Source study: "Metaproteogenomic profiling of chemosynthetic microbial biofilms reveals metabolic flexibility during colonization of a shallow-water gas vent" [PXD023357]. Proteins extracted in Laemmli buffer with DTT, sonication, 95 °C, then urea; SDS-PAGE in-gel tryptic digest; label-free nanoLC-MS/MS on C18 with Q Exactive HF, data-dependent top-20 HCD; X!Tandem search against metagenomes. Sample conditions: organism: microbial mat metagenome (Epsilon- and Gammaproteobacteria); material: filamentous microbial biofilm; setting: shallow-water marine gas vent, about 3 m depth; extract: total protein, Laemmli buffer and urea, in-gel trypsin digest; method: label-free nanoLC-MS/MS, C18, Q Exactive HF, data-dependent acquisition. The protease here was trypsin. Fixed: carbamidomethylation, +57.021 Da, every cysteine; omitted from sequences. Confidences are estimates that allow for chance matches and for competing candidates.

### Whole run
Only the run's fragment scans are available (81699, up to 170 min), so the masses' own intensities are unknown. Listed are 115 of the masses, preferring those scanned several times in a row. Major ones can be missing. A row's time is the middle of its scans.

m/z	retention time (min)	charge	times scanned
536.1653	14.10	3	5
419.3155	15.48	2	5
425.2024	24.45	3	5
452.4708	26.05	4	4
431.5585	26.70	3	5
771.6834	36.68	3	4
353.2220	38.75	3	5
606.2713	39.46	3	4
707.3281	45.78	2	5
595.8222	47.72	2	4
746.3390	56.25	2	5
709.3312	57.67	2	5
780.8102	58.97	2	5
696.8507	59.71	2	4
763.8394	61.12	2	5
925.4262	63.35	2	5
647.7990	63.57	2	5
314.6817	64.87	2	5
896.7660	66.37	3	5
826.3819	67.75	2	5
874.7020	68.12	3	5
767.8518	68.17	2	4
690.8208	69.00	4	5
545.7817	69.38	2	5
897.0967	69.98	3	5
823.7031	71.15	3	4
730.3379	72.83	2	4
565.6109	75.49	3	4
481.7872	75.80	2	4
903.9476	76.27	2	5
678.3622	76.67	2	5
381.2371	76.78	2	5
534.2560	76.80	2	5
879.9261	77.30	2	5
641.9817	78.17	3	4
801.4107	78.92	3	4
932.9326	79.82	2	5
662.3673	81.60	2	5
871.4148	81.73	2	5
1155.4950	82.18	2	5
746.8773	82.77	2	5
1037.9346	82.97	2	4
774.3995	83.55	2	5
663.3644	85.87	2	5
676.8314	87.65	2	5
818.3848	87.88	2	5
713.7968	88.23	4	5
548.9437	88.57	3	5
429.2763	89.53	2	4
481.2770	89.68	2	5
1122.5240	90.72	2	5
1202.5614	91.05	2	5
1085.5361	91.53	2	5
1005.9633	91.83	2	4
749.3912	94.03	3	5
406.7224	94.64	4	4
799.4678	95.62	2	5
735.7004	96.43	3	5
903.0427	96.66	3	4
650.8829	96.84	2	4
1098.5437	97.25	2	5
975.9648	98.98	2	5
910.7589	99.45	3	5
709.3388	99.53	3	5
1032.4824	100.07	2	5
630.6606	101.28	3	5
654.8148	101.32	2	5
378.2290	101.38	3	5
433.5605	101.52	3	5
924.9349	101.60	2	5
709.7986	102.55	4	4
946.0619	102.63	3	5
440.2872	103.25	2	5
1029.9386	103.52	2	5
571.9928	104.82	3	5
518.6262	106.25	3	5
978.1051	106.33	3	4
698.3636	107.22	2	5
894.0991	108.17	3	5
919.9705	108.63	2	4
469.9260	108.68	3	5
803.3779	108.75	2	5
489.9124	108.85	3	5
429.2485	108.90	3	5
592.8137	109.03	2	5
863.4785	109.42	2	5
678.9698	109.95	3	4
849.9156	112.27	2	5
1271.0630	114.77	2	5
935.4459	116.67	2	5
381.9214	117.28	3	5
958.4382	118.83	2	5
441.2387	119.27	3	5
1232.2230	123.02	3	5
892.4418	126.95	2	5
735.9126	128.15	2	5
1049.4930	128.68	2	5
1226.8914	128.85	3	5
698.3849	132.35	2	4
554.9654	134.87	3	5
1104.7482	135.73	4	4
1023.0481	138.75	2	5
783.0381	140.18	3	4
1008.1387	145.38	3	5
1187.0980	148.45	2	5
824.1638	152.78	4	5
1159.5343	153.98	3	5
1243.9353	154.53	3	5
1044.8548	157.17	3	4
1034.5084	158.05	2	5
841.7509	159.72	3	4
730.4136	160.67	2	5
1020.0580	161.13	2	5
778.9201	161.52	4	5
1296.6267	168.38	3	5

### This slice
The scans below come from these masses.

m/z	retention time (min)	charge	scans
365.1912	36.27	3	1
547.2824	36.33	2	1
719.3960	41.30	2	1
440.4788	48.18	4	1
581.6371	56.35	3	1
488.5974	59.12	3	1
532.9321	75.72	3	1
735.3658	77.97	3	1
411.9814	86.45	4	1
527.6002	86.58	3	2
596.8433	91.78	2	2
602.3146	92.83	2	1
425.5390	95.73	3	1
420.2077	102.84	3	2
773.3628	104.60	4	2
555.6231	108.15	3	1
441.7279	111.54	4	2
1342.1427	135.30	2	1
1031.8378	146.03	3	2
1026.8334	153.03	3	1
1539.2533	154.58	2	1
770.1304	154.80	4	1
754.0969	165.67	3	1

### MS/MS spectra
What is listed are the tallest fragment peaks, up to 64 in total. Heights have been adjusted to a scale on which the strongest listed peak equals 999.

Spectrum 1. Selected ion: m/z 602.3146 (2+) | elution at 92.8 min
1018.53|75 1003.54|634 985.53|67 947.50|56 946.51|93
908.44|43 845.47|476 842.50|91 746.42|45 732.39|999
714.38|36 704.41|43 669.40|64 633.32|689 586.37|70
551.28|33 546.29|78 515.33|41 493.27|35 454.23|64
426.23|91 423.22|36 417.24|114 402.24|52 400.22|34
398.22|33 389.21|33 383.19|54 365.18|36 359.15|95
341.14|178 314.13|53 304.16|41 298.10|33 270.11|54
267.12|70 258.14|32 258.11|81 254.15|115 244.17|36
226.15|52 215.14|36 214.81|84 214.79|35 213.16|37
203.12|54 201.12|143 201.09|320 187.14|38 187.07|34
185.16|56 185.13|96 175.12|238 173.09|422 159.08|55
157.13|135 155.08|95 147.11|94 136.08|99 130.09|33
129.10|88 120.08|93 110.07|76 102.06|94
Proposed sequence: AEGTIVSELER, almost certain, 99%
Fragment assignments: imm(E) = 102.06, int. GT = 159.08, a2 = 173.09, y1 = 175.12, int. IV-CO = 185.16, int. EG = 187.07, int. TI-CO = 187.14, b2 = 201.09, int. IV = 213.16, int. TI = 215.14, b3 = 258.11, y2 = 304.16, b4-H2O = 341.14, b4 = 359.15, y3-NH3 = 400.22, y3 = 417.24, b5-H2O = 454.23, y9-H2O 2+ = 493.27, y4 = 546.29, y5 = 633.32, y6-H2O = 714.38, y6 = 732.39, y7 = 845.47, y8 = 946.51, y9-H2O = 985.53, y9 = 1003.54

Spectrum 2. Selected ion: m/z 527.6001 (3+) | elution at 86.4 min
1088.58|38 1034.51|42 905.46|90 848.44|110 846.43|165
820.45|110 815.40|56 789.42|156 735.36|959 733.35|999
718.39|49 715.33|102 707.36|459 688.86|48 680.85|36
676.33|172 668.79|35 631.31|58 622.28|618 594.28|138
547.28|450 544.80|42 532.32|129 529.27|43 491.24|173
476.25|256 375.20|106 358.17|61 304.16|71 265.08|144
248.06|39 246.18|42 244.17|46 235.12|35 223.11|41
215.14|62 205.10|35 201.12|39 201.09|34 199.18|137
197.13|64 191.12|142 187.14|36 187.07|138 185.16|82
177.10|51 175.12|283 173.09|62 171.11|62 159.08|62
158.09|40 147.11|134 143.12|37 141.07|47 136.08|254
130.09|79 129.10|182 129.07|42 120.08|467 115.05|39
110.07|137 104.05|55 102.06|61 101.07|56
Proposed sequence: RNYGMLIGEATAER, almost certain, 99%
Fragment assignments: imm(E) = 102.06, imm(M) = 104.05, imm(Y) = 136.08, int. IG-CO = 143.12, y1-NH3 = 158.09, int. GE-CO = 159.08, int. IG = 171.11, int. AT = 173.09, y1 = 175.12, int. GE = 187.07, int. EA = 201.09, y2 = 304.16, y3-NH3 = 358.17, y3 = 375.20, y4 = 476.25, b4 = 491.24, y5-H2O = 529.27, y5 = 547.28, a5 = 594.28, b5 = 622.28, y6 = 676.33, a6 = 707.36, y7-H2O = 715.33, y7 = 733.35, b6 = 735.36, a7 = 820.45, y8 = 846.43, b7 = 848.44, b8 = 905.46, b9 = 1034.51

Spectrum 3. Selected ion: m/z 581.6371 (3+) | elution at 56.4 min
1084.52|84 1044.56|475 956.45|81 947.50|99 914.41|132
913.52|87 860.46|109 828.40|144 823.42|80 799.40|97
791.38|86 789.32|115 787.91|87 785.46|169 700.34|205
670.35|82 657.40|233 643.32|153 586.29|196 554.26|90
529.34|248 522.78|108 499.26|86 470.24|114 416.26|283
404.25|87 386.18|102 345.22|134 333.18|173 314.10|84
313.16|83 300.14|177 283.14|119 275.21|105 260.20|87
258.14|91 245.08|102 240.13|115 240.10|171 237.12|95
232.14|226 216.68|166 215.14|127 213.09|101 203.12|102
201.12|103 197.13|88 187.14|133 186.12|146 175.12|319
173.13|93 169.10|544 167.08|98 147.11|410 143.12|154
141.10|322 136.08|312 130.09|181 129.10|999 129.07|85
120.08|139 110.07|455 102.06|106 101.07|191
Proposed sequence: PAMVDGKPSLEVDEKK, almost certain, 99%
Fragment assignments: imm(E) = 102.06, y1-H2O = 129.10, y1-NH3 = 130.09, a2 = 141.10, y1 = 147.11, b2 = 169.10, y2 = 275.21, b3 = 300.14, y3 = 404.25, y9 2+ = 522.78, y14 2+ = 787.91, y15 2+ = 823.42, y8 = 947.50, y9 = 1044.56

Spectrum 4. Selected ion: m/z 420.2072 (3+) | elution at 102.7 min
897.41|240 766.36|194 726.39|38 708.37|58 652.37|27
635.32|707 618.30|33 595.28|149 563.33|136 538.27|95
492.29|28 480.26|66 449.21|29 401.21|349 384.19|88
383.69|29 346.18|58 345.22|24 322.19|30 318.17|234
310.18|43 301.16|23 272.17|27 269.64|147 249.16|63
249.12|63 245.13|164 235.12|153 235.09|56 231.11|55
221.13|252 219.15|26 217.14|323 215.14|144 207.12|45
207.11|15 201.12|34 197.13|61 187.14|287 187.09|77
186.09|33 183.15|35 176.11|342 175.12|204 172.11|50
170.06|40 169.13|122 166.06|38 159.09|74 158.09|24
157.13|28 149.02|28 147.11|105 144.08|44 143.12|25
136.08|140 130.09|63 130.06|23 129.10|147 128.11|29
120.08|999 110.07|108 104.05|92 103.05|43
Proposed sequence: FTIMMPHPER, almost certain, 99%
Fragment assignments: imm(M) = 104.05, imm(H) = 110.07, imm(F) = 120.08, y1-NH3 = 158.09, y1 = 175.12, int. TI-CO = 187.14, int. TI-H2O = 197.13, int. PH-CO = 207.12, int. TI = 215.14, int. IM-CO = 217.14, a2 = 221.13, b2-H2O = 231.11, int. PH = 235.12, int. IM = 245.13, b2 = 249.12, y4 2+ = 269.64, y5 2+ = 318.17, int. TIM = 346.18, y6 2+ = 383.69, y3-NH3 = 384.19, y3 = 401.21, y7 2+ = 449.21, y4 = 538.27, y5-NH3 = 618.30, y5 = 635.32, y6 = 766.36, y7 = 897.41

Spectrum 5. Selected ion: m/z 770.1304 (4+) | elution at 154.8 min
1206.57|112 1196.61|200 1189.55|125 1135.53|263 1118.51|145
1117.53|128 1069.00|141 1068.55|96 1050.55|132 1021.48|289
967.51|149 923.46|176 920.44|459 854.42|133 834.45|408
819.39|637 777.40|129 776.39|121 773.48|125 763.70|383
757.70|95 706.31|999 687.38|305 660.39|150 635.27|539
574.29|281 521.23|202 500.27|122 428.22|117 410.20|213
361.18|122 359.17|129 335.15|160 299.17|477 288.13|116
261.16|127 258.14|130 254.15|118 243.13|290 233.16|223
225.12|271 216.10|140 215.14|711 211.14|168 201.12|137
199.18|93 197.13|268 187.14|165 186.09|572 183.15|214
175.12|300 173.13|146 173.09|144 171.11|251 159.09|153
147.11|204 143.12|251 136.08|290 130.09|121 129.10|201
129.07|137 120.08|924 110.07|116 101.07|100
Proposed sequence: ELGQPIIMHDFLTAGFTANTTLANWCR, highly likely, 90%
Fragment assignments: imm(Q) = 101.07, imm(H) = 110.07, imm(F) = 120.08, int. AG = 129.07, int. LG-CO = 143.12, imm(W) = 159.09, int. LG = 171.11, int. TA = 173.09, y1 = 175.12, int. PI-CO = 183.15, int. GQ = 186.09, int. PI = 211.14, a2 = 215.14, int. NT = 216.10, b2-H2O = 225.12, int. FL-CO = 233.16, b2 = 243.13, int. FL = 261.16, int. LGQ = 299.17, y2 = 335.15, y6 2+ = 410.20, b4 = 428.22, y3 = 521.23, y4 = 635.27, y5 = 706.31, y6 = 819.39, y7 = 920.44, y8 = 1021.48, b10-NH3 = 1117.53, y9-NH3 = 1118.51, y9 = 1135.53, y10-NH3 = 1189.55, y10 = 1206.57

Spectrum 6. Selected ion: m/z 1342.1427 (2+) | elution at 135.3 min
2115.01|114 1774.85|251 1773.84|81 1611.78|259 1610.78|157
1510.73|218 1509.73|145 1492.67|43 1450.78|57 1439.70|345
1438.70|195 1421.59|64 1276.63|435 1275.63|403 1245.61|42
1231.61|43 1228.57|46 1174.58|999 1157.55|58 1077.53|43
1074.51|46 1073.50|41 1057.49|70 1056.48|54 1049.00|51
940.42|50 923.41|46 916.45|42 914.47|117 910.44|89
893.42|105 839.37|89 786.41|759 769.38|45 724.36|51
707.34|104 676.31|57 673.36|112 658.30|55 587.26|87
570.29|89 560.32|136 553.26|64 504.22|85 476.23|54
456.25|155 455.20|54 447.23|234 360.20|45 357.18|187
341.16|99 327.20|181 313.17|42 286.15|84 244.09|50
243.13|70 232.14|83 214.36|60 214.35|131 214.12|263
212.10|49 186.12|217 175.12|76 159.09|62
Proposed sequence: NVLENPGWYTAYTPYQPEISQGR, almost certain, 99%
Fragment assignments: imm(W) = 159.09, y1 = 175.12, a2 = 186.12, int. NP = 212.10, b2 = 214.12, y2 = 232.14, int. LE = 243.13, int. EN = 244.09, b3 = 327.20, int. PGW = 341.16, int. LEN = 357.18, y3 = 360.20, y4 = 447.23, int. NPGW = 455.20, b4 = 456.25, int. PGWY = 504.22, b5-NH3 = 553.26, y5 = 560.32, b5 = 570.29, int. PGWYTA = 676.31, b7-NH3 = 707.34, b7 = 724.36, y7-NH3 = 769.38, y7 = 786.41, b8-NH3 = 893.42, b8 = 910.44, y8 = 914.47, b9-NH3 = 1056.48, b9 = 1073.50, b9 M+1 = 1074.51, y9 = 1077.53, y10-NH3 = 1157.55, y10 = 1174.58, b11-NH3 = 1228.57, y11 = 1275.63, y11 M+1 = 1276.63, y12 = 1438.70, b13-NH3 = 1492.67, y14 = 1610.78, y14 M+1 = 1611.78, y15 = 1773.84

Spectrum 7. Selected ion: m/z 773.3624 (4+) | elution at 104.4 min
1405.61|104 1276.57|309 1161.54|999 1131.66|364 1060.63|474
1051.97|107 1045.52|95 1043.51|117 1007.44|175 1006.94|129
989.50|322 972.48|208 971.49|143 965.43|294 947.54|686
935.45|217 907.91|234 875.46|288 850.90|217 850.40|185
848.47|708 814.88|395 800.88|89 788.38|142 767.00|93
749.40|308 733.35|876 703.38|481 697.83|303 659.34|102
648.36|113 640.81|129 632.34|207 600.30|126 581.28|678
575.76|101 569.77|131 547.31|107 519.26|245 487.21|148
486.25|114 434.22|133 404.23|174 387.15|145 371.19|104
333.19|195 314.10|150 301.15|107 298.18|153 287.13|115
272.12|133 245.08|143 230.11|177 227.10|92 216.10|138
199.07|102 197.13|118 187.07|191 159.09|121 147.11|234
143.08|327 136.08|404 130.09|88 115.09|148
Proposed sequence: no peptide assigned
Some peaks fit a peptide that may have been co-isolated: GETQAIVVTTLGTEK, charge 2, m/z 773.92; its peaks: y1 = 147.11, b2 = 187.07, y4 = 434.22, b5 = 487.21, y5 = 547.31, b6 = 600.30, y6 = 648.36, y7 = 749.40, y8 = 848.47, y9 = 947.54, y10 = 1060.63, y11 = 1131.66

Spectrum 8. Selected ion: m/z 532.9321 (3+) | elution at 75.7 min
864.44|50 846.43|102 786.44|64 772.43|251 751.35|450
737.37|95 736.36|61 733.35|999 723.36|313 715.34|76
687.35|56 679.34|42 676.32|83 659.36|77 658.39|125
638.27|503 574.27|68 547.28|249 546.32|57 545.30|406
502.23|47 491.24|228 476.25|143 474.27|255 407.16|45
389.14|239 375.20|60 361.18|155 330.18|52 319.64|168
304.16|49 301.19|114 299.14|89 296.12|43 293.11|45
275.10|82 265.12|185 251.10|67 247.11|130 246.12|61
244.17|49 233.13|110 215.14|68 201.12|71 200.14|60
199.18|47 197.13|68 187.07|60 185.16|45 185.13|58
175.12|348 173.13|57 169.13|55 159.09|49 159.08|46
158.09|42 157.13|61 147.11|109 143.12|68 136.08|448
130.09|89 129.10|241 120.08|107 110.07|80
Compared with scan 2, the neutral mass is about 16.00 Da heavier. Shared peaks include that scan's y1, y2, y3, y4, y5, y6, y7 and y8. Shifted by that mass: scan 2's b5 to 638.27, b6 to 751.35, b7 to 864.44.
Proposed sequence: RNYGM[+15.9949]LIGEATAER, almost certain, 99%
Fragment assignments: imm(Y) = 136.08, y1-NH3 = 158.09, int. GE-CO = 159.08, y1 = 175.12, int. GE = 187.07, b4 2+ = 246.12, y2 = 304.16, b5 2+ = 319.64, y3 = 375.20, y4 = 476.25, b4 = 491.24, y5 = 547.28, b5-CH4SO = 574.27, b5 = 638.27, y6 = 676.32, b6-CH4SO = 687.35, y7-H2O = 715.34, a6 = 723.36, y7 = 733.35, b6 = 751.35, y8 = 846.43, b7 = 864.44
Probably co-isolated: EYNLALGER, charge 2, m/z 532.77; its peaks: b2 = 293.11, y3 = 361.18, b3 = 407.16, y4 = 474.27, y5 = 545.30, y6 = 658.39, y7 = 772.43

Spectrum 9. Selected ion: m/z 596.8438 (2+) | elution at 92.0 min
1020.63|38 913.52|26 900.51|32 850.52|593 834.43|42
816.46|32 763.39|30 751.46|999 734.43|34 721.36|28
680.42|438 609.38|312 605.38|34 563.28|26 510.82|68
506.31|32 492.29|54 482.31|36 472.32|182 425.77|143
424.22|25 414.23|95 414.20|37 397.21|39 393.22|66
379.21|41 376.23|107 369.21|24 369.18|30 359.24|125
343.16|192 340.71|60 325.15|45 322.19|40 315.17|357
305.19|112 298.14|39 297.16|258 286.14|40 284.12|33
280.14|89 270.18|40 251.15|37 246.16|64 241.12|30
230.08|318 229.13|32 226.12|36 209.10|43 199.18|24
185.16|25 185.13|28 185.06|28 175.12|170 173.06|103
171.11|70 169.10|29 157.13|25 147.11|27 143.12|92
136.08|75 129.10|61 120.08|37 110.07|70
Proposed sequence: GDGLVAAHIIAR, more likely than not, 65%; else GDGIVAAHIIAR, less likely, 30%
I/L variants: identical fragment masses.
Fragment assignments (first sequence): imm(H) = 110.07, int. GL-CO = 143.12, int. IA-CO = 157.13, int. GL = 171.11, b2 = 173.06, y1 = 175.12, int. IA = 185.13, int. AH = 209.10, y2-NH3 = 229.13, b3 = 230.08, y2 = 246.16, int. HI = 251.15, int. GLV = 270.18, int. AAH = 280.14, int. DGL = 286.14, a4 = 315.17, int. AHI = 322.19, b4-H2O = 325.15, y6 2+ = 340.71, b4 = 343.16, y3 = 359.24, y7 2+ = 376.23, int. VAAH = 379.21, int. AAHI = 393.22, b5-H2O = 424.22, y8 2+ = 425.77, y4 = 472.32, y9 2+ = 482.31, y10 2+ = 510.82, y5 = 609.38, y6 = 680.42, b8 = 721.36, y7-NH3 = 734.43, y7 = 751.46, y8 = 850.52, y10 = 1020.63

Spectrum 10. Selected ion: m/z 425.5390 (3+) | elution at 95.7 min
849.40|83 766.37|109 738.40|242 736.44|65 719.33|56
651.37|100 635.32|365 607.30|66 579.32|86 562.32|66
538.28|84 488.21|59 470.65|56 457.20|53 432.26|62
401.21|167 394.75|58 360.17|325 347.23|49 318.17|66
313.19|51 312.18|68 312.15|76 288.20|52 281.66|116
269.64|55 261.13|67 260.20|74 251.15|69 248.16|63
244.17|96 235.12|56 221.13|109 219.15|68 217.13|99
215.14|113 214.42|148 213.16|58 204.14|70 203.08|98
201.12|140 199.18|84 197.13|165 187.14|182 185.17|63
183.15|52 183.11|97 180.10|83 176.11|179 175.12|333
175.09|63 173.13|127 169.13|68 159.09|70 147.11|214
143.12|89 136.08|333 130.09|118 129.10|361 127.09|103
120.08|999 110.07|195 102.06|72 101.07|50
Against scan 4, this peptide measures about 16.00 Da heavier. Shared peaks include that scan's y1, y3, y4 2+, y5, y5 2+ and y6. Shifted by that mass, divided by the ion's charge: that scan's y7 2+ to 457.20.
Proposed sequence: FTIM[+15.9949]MPHPER, highly likely, 90%; else FTIMM[+15.9949]PHPER, less likely, 5%
Positional isomers that this scan does not fully resolve.
Fragment assignments (first sequence): imm(E) = 102.06, imm(H) = 110.07, imm(F) = 120.08, y1 = 175.12, a2 = 221.13, y4-NH3 2+ = 261.13, y4 2+ = 269.64, y5 2+ = 318.17, y3 = 401.21, y7 2+ = 457.20, y5 = 635.32, y6 = 766.37, y7-CH4SO = 849.40

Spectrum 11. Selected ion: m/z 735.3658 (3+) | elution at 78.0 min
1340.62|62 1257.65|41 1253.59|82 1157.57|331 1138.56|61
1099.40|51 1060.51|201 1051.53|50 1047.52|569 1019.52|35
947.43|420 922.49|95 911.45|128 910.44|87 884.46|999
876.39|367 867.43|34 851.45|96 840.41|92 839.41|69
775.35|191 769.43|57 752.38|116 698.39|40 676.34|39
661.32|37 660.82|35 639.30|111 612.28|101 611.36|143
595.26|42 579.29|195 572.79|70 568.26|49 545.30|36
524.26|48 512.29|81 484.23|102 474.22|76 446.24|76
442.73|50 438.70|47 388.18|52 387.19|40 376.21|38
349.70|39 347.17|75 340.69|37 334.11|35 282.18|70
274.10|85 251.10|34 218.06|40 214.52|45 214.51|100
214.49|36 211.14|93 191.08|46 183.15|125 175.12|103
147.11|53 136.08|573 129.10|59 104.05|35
Proposed sequence: unidentified

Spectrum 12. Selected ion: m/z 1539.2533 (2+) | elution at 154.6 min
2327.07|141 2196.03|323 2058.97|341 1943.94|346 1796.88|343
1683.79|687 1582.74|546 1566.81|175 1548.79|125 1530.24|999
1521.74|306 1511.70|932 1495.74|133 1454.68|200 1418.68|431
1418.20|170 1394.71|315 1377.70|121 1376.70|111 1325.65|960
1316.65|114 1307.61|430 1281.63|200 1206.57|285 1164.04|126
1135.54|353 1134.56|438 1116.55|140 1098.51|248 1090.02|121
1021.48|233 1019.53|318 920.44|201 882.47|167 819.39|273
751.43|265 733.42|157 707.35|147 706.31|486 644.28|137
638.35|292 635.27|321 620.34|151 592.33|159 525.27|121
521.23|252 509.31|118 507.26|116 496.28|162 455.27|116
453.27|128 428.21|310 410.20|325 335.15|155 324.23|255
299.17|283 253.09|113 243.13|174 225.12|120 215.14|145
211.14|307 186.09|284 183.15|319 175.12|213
The same neutral mass as scan 5, at another charge and at about the same time. Recurring here: scan 5's y3, y4, y5, y6, y7, y8, y9 and y10.
Proposed sequence: ELGQPIIMHDFLTAGFTANTTLANWCR, almost certain, 99%
Fragment assignments: y1 = 175.12, int. PI-CO = 183.15, int. GQ = 186.09, int. PI = 211.14, a2 = 215.14, b2-H2O = 225.12, b2 = 243.13, int. HD = 253.09, int. LGQ = 299.17, int. PII = 324.23, y2 = 335.15, b4-H2O = 410.20, b4 = 428.21, int. PIIM = 455.27, b5-H2O = 507.26, y3 = 521.23, b5 = 525.27, b6-H2O = 620.34, y4 = 635.27, b6 = 638.35, y5 = 706.31, int. PIIMHD = 707.35, b7-H2O = 733.42, b7 = 751.43, y6 = 819.39, b8 = 882.47, y7 = 920.44, b9 = 1019.53, y8 = 1021.48, y19 2+ = 1098.51, b10-H2O = 1116.55, b10 = 1134.56, y9 = 1135.54, y20 2+ = 1164.04, y10 = 1206.57, b11 = 1281.63, y11 = 1307.61, y23-H2O 2+ = 1316.65, y23 2+ = 1325.65, b12-H2O = 1376.70, b12-H2O M+1 = 1377.70, b12 = 1394.71, y25 2+ = 1418.20, y12 = 1454.68, y13 = 1511.70, parent-H2O 2+ = 1530.24, b14-H2O = 1548.79, b14 = 1566.81, y14 = 1582.74, y15 = 1683.79, y16 = 1796.88, y17 = 1943.94, y18 = 2058.97, y19 = 2196.03, y20 = 2327.07

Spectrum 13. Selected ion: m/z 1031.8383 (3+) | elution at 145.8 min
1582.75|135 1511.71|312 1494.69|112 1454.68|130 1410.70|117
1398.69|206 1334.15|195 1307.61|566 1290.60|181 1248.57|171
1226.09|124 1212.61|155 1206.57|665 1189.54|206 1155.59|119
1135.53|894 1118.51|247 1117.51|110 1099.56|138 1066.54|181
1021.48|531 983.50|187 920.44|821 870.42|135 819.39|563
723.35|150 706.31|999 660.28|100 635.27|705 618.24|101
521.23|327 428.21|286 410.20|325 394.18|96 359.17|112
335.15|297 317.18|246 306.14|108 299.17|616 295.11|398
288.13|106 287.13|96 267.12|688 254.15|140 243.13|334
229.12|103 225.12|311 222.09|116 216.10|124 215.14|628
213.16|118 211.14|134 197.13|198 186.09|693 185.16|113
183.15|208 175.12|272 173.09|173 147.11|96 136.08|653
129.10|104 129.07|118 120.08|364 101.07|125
Relative to scan 5, this peptide measures about 16.00 Da heavier. Shared peaks include that scan's y4, y5, y6, y6 2+, y7, y8, y9 and y10.
Proposed sequence: ELGQPIIM[+15.9949]HDFLTAGFTANTTLANWCR, almost certain, 99%
Fragment assignments: imm(Q) = 101.07, imm(F) = 120.08, int. AG = 129.07, int. TA = 173.09, y1 = 175.12, int. PI-CO = 183.15, int. GQ = 186.09, int. PI = 211.14, a2 = 215.14, int. NT = 216.10, b2-H2O = 225.12, b2 = 243.13, int. TAN = 287.13, int. GFT-H2O = 288.13, int. LGQ = 299.17, int. GFT = 306.14, y2 = 335.15, y6 2+ = 410.20, b4 = 428.21, y3 = 521.23, y4-NH3 = 618.24, y4 = 635.27, y5 = 706.31, int. PIIM[+15.9949]HD = 723.35, y6 = 819.39, y7 = 920.44, y8 = 1021.48, y9-H2O = 1117.51, y9-NH3 = 1118.51, y9 = 1135.53, y10-NH3 = 1189.54, y10 = 1206.57, y11-NH3 = 1290.60, y11 = 1307.61, b12 = 1410.70, y12 = 1454.68, y13 = 1511.71, y14 = 1582.75

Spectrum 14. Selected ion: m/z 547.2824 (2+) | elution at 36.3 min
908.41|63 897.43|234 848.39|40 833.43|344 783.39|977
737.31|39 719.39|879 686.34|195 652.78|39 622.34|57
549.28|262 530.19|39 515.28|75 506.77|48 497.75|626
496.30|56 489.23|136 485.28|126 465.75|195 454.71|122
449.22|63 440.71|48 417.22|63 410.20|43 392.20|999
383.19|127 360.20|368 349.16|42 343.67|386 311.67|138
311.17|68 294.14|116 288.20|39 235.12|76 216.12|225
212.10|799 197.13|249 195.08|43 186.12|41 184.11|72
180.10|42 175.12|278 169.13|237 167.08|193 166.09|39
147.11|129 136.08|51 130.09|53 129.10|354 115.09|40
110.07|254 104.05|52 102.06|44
Proposed sequence: VPNPHNM[+15.9949]IR, almost certain, 99%
Fragment assignments: imm(M) = 104.05, imm(H) = 110.07, a2 = 169.13, y1 = 175.12, int. PN-CO = 184.11, b2 = 197.13, int. PN = 212.10, int. PH = 235.12, y2 = 288.20, b3-NH3 = 294.14, b3 = 311.17, y5-CH4SO 2+ = 311.67, y5 2+ = 343.67, int. NPH = 349.16, y6-CH4SO 2+ = 360.20, y6 2+ = 392.20, y7-CH4SO 2+ = 417.22, y7-NH3 2+ = 440.71, y7 2+ = 449.22, y8-CH4SO 2+ = 465.75, y4-CH4SO = 485.28, y8-NH3 2+ = 489.23, y8 2+ = 497.75, parent-CH4SO 2+ = 515.28, y4 = 549.28, y5-CH4SO = 622.34, y5 = 686.34, y6-CH4SO = 719.39, y6 = 783.39, y7-CH4SO = 833.43, y7 = 897.43

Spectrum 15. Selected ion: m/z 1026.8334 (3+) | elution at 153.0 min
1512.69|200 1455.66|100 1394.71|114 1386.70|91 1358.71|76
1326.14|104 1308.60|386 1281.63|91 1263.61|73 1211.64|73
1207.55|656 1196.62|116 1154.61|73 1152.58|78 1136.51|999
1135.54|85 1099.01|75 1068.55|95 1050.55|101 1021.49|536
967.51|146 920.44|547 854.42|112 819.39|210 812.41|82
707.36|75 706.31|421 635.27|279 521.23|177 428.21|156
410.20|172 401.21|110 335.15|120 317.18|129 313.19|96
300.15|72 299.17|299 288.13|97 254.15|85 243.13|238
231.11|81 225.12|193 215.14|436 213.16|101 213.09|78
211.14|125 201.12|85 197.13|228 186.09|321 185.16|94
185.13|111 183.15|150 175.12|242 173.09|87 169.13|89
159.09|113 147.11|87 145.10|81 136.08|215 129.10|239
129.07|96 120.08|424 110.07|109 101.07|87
Against scan 5, the neutral mass is about 0.99 Da heavier. Recurring here: scan 5's y2, y3, y4, y5, y6, y6 2+, y7 and y8. Moved by the same mass: scan 5's y9 to 1136.51, y10 to 1207.55.
Proposed sequence: ELGQPIIMHDFLTAGFTAN[+0.9840]TTLANWCR, almost certain, 99%
Fragment assignments: imm(Q) = 101.07, imm(H) = 110.07, imm(F) = 120.08, int. AG = 129.07, int. TA-CO = 145.10, imm(W) = 159.09, int. TA = 173.09, y1 = 175.12, int. PI-CO = 183.15, int. LA = 185.13, int. GQ = 186.09, int. PI = 211.14, a2 = 215.14, b2-H2O = 225.12, b2 = 243.13, int. LGQ = 299.17, b3 = 300.15, y2 = 335.15, y6 2+ = 410.20, b4 = 428.21, y3 = 521.23, y4 = 635.27, y5 = 706.31, int. PIIMHD = 707.36, b15 2+ = 812.41, y6 = 819.39, y7 = 920.44, y8 = 1021.49, y19 2+ = 1099.01, y9 = 1136.51, y10 = 1207.55, b11-H2O = 1263.61, b11 = 1281.63, y11 = 1308.60, y23 2+ = 1326.14, b12 = 1394.71, y12 = 1455.66, y13 = 1512.69

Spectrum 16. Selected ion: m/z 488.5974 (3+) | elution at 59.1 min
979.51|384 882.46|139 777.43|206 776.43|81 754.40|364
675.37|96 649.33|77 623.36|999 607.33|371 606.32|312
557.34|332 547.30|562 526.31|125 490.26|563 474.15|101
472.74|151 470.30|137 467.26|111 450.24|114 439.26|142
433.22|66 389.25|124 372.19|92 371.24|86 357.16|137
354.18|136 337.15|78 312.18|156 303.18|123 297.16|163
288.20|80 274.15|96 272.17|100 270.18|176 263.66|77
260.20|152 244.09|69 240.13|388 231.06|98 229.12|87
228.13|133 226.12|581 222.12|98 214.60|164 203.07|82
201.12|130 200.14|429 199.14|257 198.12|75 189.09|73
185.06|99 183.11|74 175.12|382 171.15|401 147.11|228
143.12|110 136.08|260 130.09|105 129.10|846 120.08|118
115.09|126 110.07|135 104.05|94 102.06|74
Proposed sequence: EKNIPQMPHTLR, almost certain, 99%
Fragment assignments: a1 = 102.06, imm(M) = 104.05, imm(H) = 110.07, y1 = 175.12, b2-H2O = 240.13, y4 2+ = 263.66, y2 = 288.20, y5-H2O 2+ = 303.18, y5 2+ = 312.18, b3-H2O = 354.18, int. PQM = 357.16, y3-H2O = 371.24, b3 = 372.19, y3 = 389.25, y7-NH3 2+ = 433.22, b4-H2O = 467.26, y8 2+ = 490.26, y4 = 526.31, y5 = 623.36, y6 = 754.40, y7 = 882.46, y8 = 979.51

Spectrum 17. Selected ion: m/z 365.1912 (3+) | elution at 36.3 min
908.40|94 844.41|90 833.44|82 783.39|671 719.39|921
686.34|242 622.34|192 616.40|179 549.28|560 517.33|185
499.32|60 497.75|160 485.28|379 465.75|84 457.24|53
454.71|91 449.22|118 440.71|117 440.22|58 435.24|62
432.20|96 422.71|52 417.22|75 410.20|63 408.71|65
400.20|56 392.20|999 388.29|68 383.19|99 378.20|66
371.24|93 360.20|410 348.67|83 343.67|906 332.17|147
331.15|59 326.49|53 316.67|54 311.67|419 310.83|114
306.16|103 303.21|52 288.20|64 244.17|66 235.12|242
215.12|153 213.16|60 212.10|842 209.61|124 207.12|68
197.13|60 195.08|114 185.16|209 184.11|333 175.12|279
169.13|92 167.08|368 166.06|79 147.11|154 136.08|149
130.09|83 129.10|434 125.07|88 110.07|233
The same neutral mass as scan 14, at another charge and at about the same time. The peaks in common include that scan's y2, y4, y5, y5 2+, y6, y6 2+, y7 2+ and y8 2+.
Proposed sequence: VPNPHNM[+15.9949]IR, almost certain, 99%
Fragment assignments: imm(H) = 110.07, a2 = 169.13, y1 = 175.12, b2 = 197.13, y2 = 288.20, y5-CH4SO 2+ = 311.67, y8 3+ = 332.17, y5 2+ = 343.67, y6-CH4SO 2+ = 360.20, y3-CH4SO = 371.24, y6 2+ = 392.20, y7-CH4SO 2+ = 417.22, y3 = 435.24, y7-NH3 2+ = 440.71, y7 2+ = 449.22, y8-CH4SO 2+ = 465.75, y4-CH4SO = 485.28, y8 2+ = 497.75, y4 = 549.28, y5-CH4SO = 622.34, y5 = 686.34, y6-CH4SO = 719.39, y6 = 783.39, y7-CH4SO = 833.44

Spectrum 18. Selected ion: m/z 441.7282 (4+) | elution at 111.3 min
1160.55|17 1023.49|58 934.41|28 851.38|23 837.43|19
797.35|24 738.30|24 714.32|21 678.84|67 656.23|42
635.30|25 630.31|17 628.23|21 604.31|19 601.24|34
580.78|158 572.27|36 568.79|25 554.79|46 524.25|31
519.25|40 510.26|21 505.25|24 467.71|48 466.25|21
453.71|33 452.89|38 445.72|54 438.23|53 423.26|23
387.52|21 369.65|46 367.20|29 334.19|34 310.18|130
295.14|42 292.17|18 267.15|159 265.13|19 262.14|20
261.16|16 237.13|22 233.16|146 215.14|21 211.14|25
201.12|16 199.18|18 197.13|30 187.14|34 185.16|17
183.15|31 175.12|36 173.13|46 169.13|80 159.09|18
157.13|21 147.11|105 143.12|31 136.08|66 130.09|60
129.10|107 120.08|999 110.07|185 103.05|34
Proposed sequence: FFLPVHGEYNHIYK, almost certain, 99%
Fragment assignments: imm(H) = 110.07, imm(F) = 120.08, y1-H2O = 129.10, y1-NH3 = 130.09, imm(Y) = 136.08, y1 = 147.11, int. PV-CO = 169.13, int. LP-CO = 183.15, int. PV = 197.13, int. LP = 211.14, int. FL-CO = 233.16, int. VH = 237.13, int. FL = 261.16, a2 = 267.15, y2-H2O = 292.17, b2 = 295.14, y2 = 310.18, int. PVH = 334.19, y9 3+ = 387.52, y3 = 423.26, y11 3+ = 452.89, y9-NH3 2+ = 572.27, y9 2+ = 580.78, y10 2+ = 630.31, y11 2+ = 678.84, y6 = 837.43, y8 = 1023.49, y9 = 1160.55

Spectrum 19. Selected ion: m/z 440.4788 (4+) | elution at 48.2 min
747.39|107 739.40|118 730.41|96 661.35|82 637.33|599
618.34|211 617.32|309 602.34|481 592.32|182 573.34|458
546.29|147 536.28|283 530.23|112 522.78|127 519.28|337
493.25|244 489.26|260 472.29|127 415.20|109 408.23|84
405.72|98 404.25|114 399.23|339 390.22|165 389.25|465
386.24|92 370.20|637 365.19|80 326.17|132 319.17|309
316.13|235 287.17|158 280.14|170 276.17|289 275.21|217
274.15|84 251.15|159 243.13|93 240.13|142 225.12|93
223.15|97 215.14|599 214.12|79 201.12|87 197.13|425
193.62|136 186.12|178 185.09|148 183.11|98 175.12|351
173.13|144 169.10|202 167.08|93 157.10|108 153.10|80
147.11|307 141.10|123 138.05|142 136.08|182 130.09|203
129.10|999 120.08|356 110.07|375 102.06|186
Against scan 3, this peptide measures about 16.00 Da heavier. The peaks in common include scan 3's b2, y1, y2, y3 and y9 2+. Moved by the same mass: that scan's b3 to 316.13.
Proposed sequence: PAM[+15.9949]VDGKPSLEVDEKK, almost certain, 98%
Fragment assignments: imm(E) = 102.06, y1-H2O = 129.10, y1-NH3 = 130.09, a2 = 141.10, y1 = 147.11, b2 = 169.10, y3-H2O 2+ = 193.62, y2 = 275.21, b3 = 316.13, y6-H2O 2+ = 365.19, y3-H2O = 386.24, y3 = 404.25, b4 = 415.20, y4 = 519.28, y9 2+ = 522.78, b5 = 530.23, y5 = 618.34, y6 = 747.39

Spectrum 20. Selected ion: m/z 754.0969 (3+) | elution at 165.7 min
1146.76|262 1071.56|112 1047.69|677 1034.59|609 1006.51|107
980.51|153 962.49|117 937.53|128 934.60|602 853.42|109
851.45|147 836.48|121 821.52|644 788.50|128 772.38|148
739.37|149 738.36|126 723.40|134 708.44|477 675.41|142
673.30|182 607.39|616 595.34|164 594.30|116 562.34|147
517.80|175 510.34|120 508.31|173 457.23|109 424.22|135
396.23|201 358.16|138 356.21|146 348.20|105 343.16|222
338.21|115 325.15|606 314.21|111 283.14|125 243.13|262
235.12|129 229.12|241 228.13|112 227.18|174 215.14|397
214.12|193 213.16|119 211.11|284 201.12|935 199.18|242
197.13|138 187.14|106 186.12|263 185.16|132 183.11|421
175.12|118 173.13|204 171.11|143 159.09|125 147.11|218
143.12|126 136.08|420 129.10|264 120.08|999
Proposed sequence: EVNVDTVDELVLIITPHIIK, almost certain, 99%
Fragment assignments: y1-H2O = 129.10, y1 = 147.11, int. LV-CO = 185.16, int. VN-CO = 186.12, y3 2+ = 187.14, int. IT-H2O = 197.13, int. LI-CO = 199.18, a2 = 201.12, b2-H2O = 211.11, int. LV = 213.16, int. VN = 214.12, int. IT = 215.14, int. LI = 227.18, b2 = 229.12, int. PH = 235.12, int. EL = 243.13, b3-H2O = 325.15, b3 = 343.16, int. PHI = 348.20, int. DEL = 358.16, b4-H2O = 424.22, int. VDEL = 457.23, y4 = 510.34, y5 = 607.39, y6 = 708.44, y7 = 821.52, y8 = 934.60, y9 = 1047.69, y10 = 1146.76

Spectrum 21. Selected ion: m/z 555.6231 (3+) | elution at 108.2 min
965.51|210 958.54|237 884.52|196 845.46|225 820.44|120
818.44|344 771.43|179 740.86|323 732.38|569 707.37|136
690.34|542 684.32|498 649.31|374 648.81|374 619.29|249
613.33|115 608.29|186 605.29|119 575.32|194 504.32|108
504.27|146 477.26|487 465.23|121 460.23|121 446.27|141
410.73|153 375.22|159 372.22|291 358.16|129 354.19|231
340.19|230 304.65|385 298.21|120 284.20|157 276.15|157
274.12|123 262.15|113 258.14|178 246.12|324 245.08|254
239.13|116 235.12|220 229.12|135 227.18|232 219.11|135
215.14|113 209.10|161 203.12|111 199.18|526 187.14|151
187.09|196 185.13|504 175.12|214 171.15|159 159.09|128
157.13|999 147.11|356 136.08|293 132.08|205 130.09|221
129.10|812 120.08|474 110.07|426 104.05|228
Proposed sequence: none found

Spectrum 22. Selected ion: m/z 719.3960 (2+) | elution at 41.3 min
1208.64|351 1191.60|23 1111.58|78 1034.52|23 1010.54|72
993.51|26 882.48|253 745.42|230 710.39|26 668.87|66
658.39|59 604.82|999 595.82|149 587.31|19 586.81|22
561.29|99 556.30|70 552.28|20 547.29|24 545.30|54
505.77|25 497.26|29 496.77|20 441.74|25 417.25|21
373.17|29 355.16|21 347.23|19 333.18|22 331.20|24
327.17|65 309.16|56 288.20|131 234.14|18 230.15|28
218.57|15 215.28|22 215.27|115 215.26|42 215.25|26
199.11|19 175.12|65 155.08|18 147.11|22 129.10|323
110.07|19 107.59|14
Proposed sequence: TKPTQHSIQELR, almost certain, 99%
Fragment assignments: imm(H) = 110.07, y1 = 175.12, int. PT = 199.11, b2 = 230.15, y2 = 288.20, int. PTQ-H2O = 309.16, int. PTQ = 327.17, y3 = 417.25, y7 2+ = 441.74, y8-H2O 2+ = 496.77, y8-NH3 2+ = 497.26, y8 2+ = 505.77, y4 = 545.30, y9-H2O 2+ = 547.29, y9 2+ = 556.30, y10-H2O 2+ = 595.82, y10 2+ = 604.82, y5 = 658.39, y11 2+ = 668.87, parent-H2O 2+ = 710.39, y6 = 745.42, y7 = 882.48, y8-NH3 = 993.51, y8 = 1010.54, y9 = 1111.58, y10-NH3 = 1191.60, y10 = 1208.64

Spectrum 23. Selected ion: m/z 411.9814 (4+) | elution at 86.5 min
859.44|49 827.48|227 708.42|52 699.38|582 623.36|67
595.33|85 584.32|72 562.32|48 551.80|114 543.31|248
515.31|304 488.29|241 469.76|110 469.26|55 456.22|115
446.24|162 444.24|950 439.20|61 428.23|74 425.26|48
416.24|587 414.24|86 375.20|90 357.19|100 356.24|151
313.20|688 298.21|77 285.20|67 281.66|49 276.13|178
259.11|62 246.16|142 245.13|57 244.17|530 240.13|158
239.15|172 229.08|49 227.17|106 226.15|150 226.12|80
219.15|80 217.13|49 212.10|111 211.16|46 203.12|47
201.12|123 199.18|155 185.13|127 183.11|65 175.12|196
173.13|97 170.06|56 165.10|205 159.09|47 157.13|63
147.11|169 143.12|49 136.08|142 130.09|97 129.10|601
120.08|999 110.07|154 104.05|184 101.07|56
Proposed sequence: RVGMVFQKPNPFPK, almost certain, 99%
Fragment assignments: imm(Q) = 101.07, imm(M) = 104.05, b2-NH3 2+ = 120.08, y1-H2O = 129.10, y1-NH3 = 130.09, y1 = 147.11, int. PN = 212.10, int. PF-CO = 217.13, y2-H2O = 226.15, b2-NH3 = 239.15, y2 = 244.17, int. PF = 245.13, int. FQ = 276.13, a3 = 285.20, b3 = 313.20, y7 2+ = 414.24, a4 = 416.24, b4 = 444.24, int. PNPF = 456.22, y8-NH3 2+ = 469.76, y4 = 488.29, a5 = 515.31, b5 = 543.31, y9 2+ = 551.80, y6 = 699.38, y7 = 827.48

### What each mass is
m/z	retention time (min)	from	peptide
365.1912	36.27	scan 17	VPNPHNM[+15.9949]IR
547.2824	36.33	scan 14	VPNPHNM[+15.9949]IR
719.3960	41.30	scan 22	TKPTQHSIQELR
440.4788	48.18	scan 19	PAM[+15.9949]VDGKPSLEVDEKK
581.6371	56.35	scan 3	PAMVDGKPSLEVDEKK
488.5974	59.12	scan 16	EKNIPQMPHTLR
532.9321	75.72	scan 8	RNYGM[+15.9949]LIGEATAER
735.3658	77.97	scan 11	unassigned
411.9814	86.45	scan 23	RVGMVFQKPNPFPK
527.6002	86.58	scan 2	RNYGMLIGEATAER
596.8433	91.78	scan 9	GDGLVAAHIIAR (I or L uncertain)
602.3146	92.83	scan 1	AEGTIVSELER
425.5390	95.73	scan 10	FTIM[+15.9949]MPHPER (site uncertain)
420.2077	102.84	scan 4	FTIMMPHPER
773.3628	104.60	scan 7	unassigned
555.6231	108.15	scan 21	unassigned
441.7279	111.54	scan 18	FFLPVHGEYNHIYK
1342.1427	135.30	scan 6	NVLENPGWYTAYTPYQPEISQGR
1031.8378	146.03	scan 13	ELGQPIIM[+15.9949]HDFLTAGFTANTTLANWCR
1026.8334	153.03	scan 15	ELGQPIIMHDFLTAGFTAN[+0.9840]TTLANWCR
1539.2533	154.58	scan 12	ELGQPIIMHDFLTAGFTANTTLANWCR
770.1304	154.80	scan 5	ELGQPIIMHDFLTAGFTANTTLANWCR
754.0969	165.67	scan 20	EVNVDTVDELVLIITPHIIK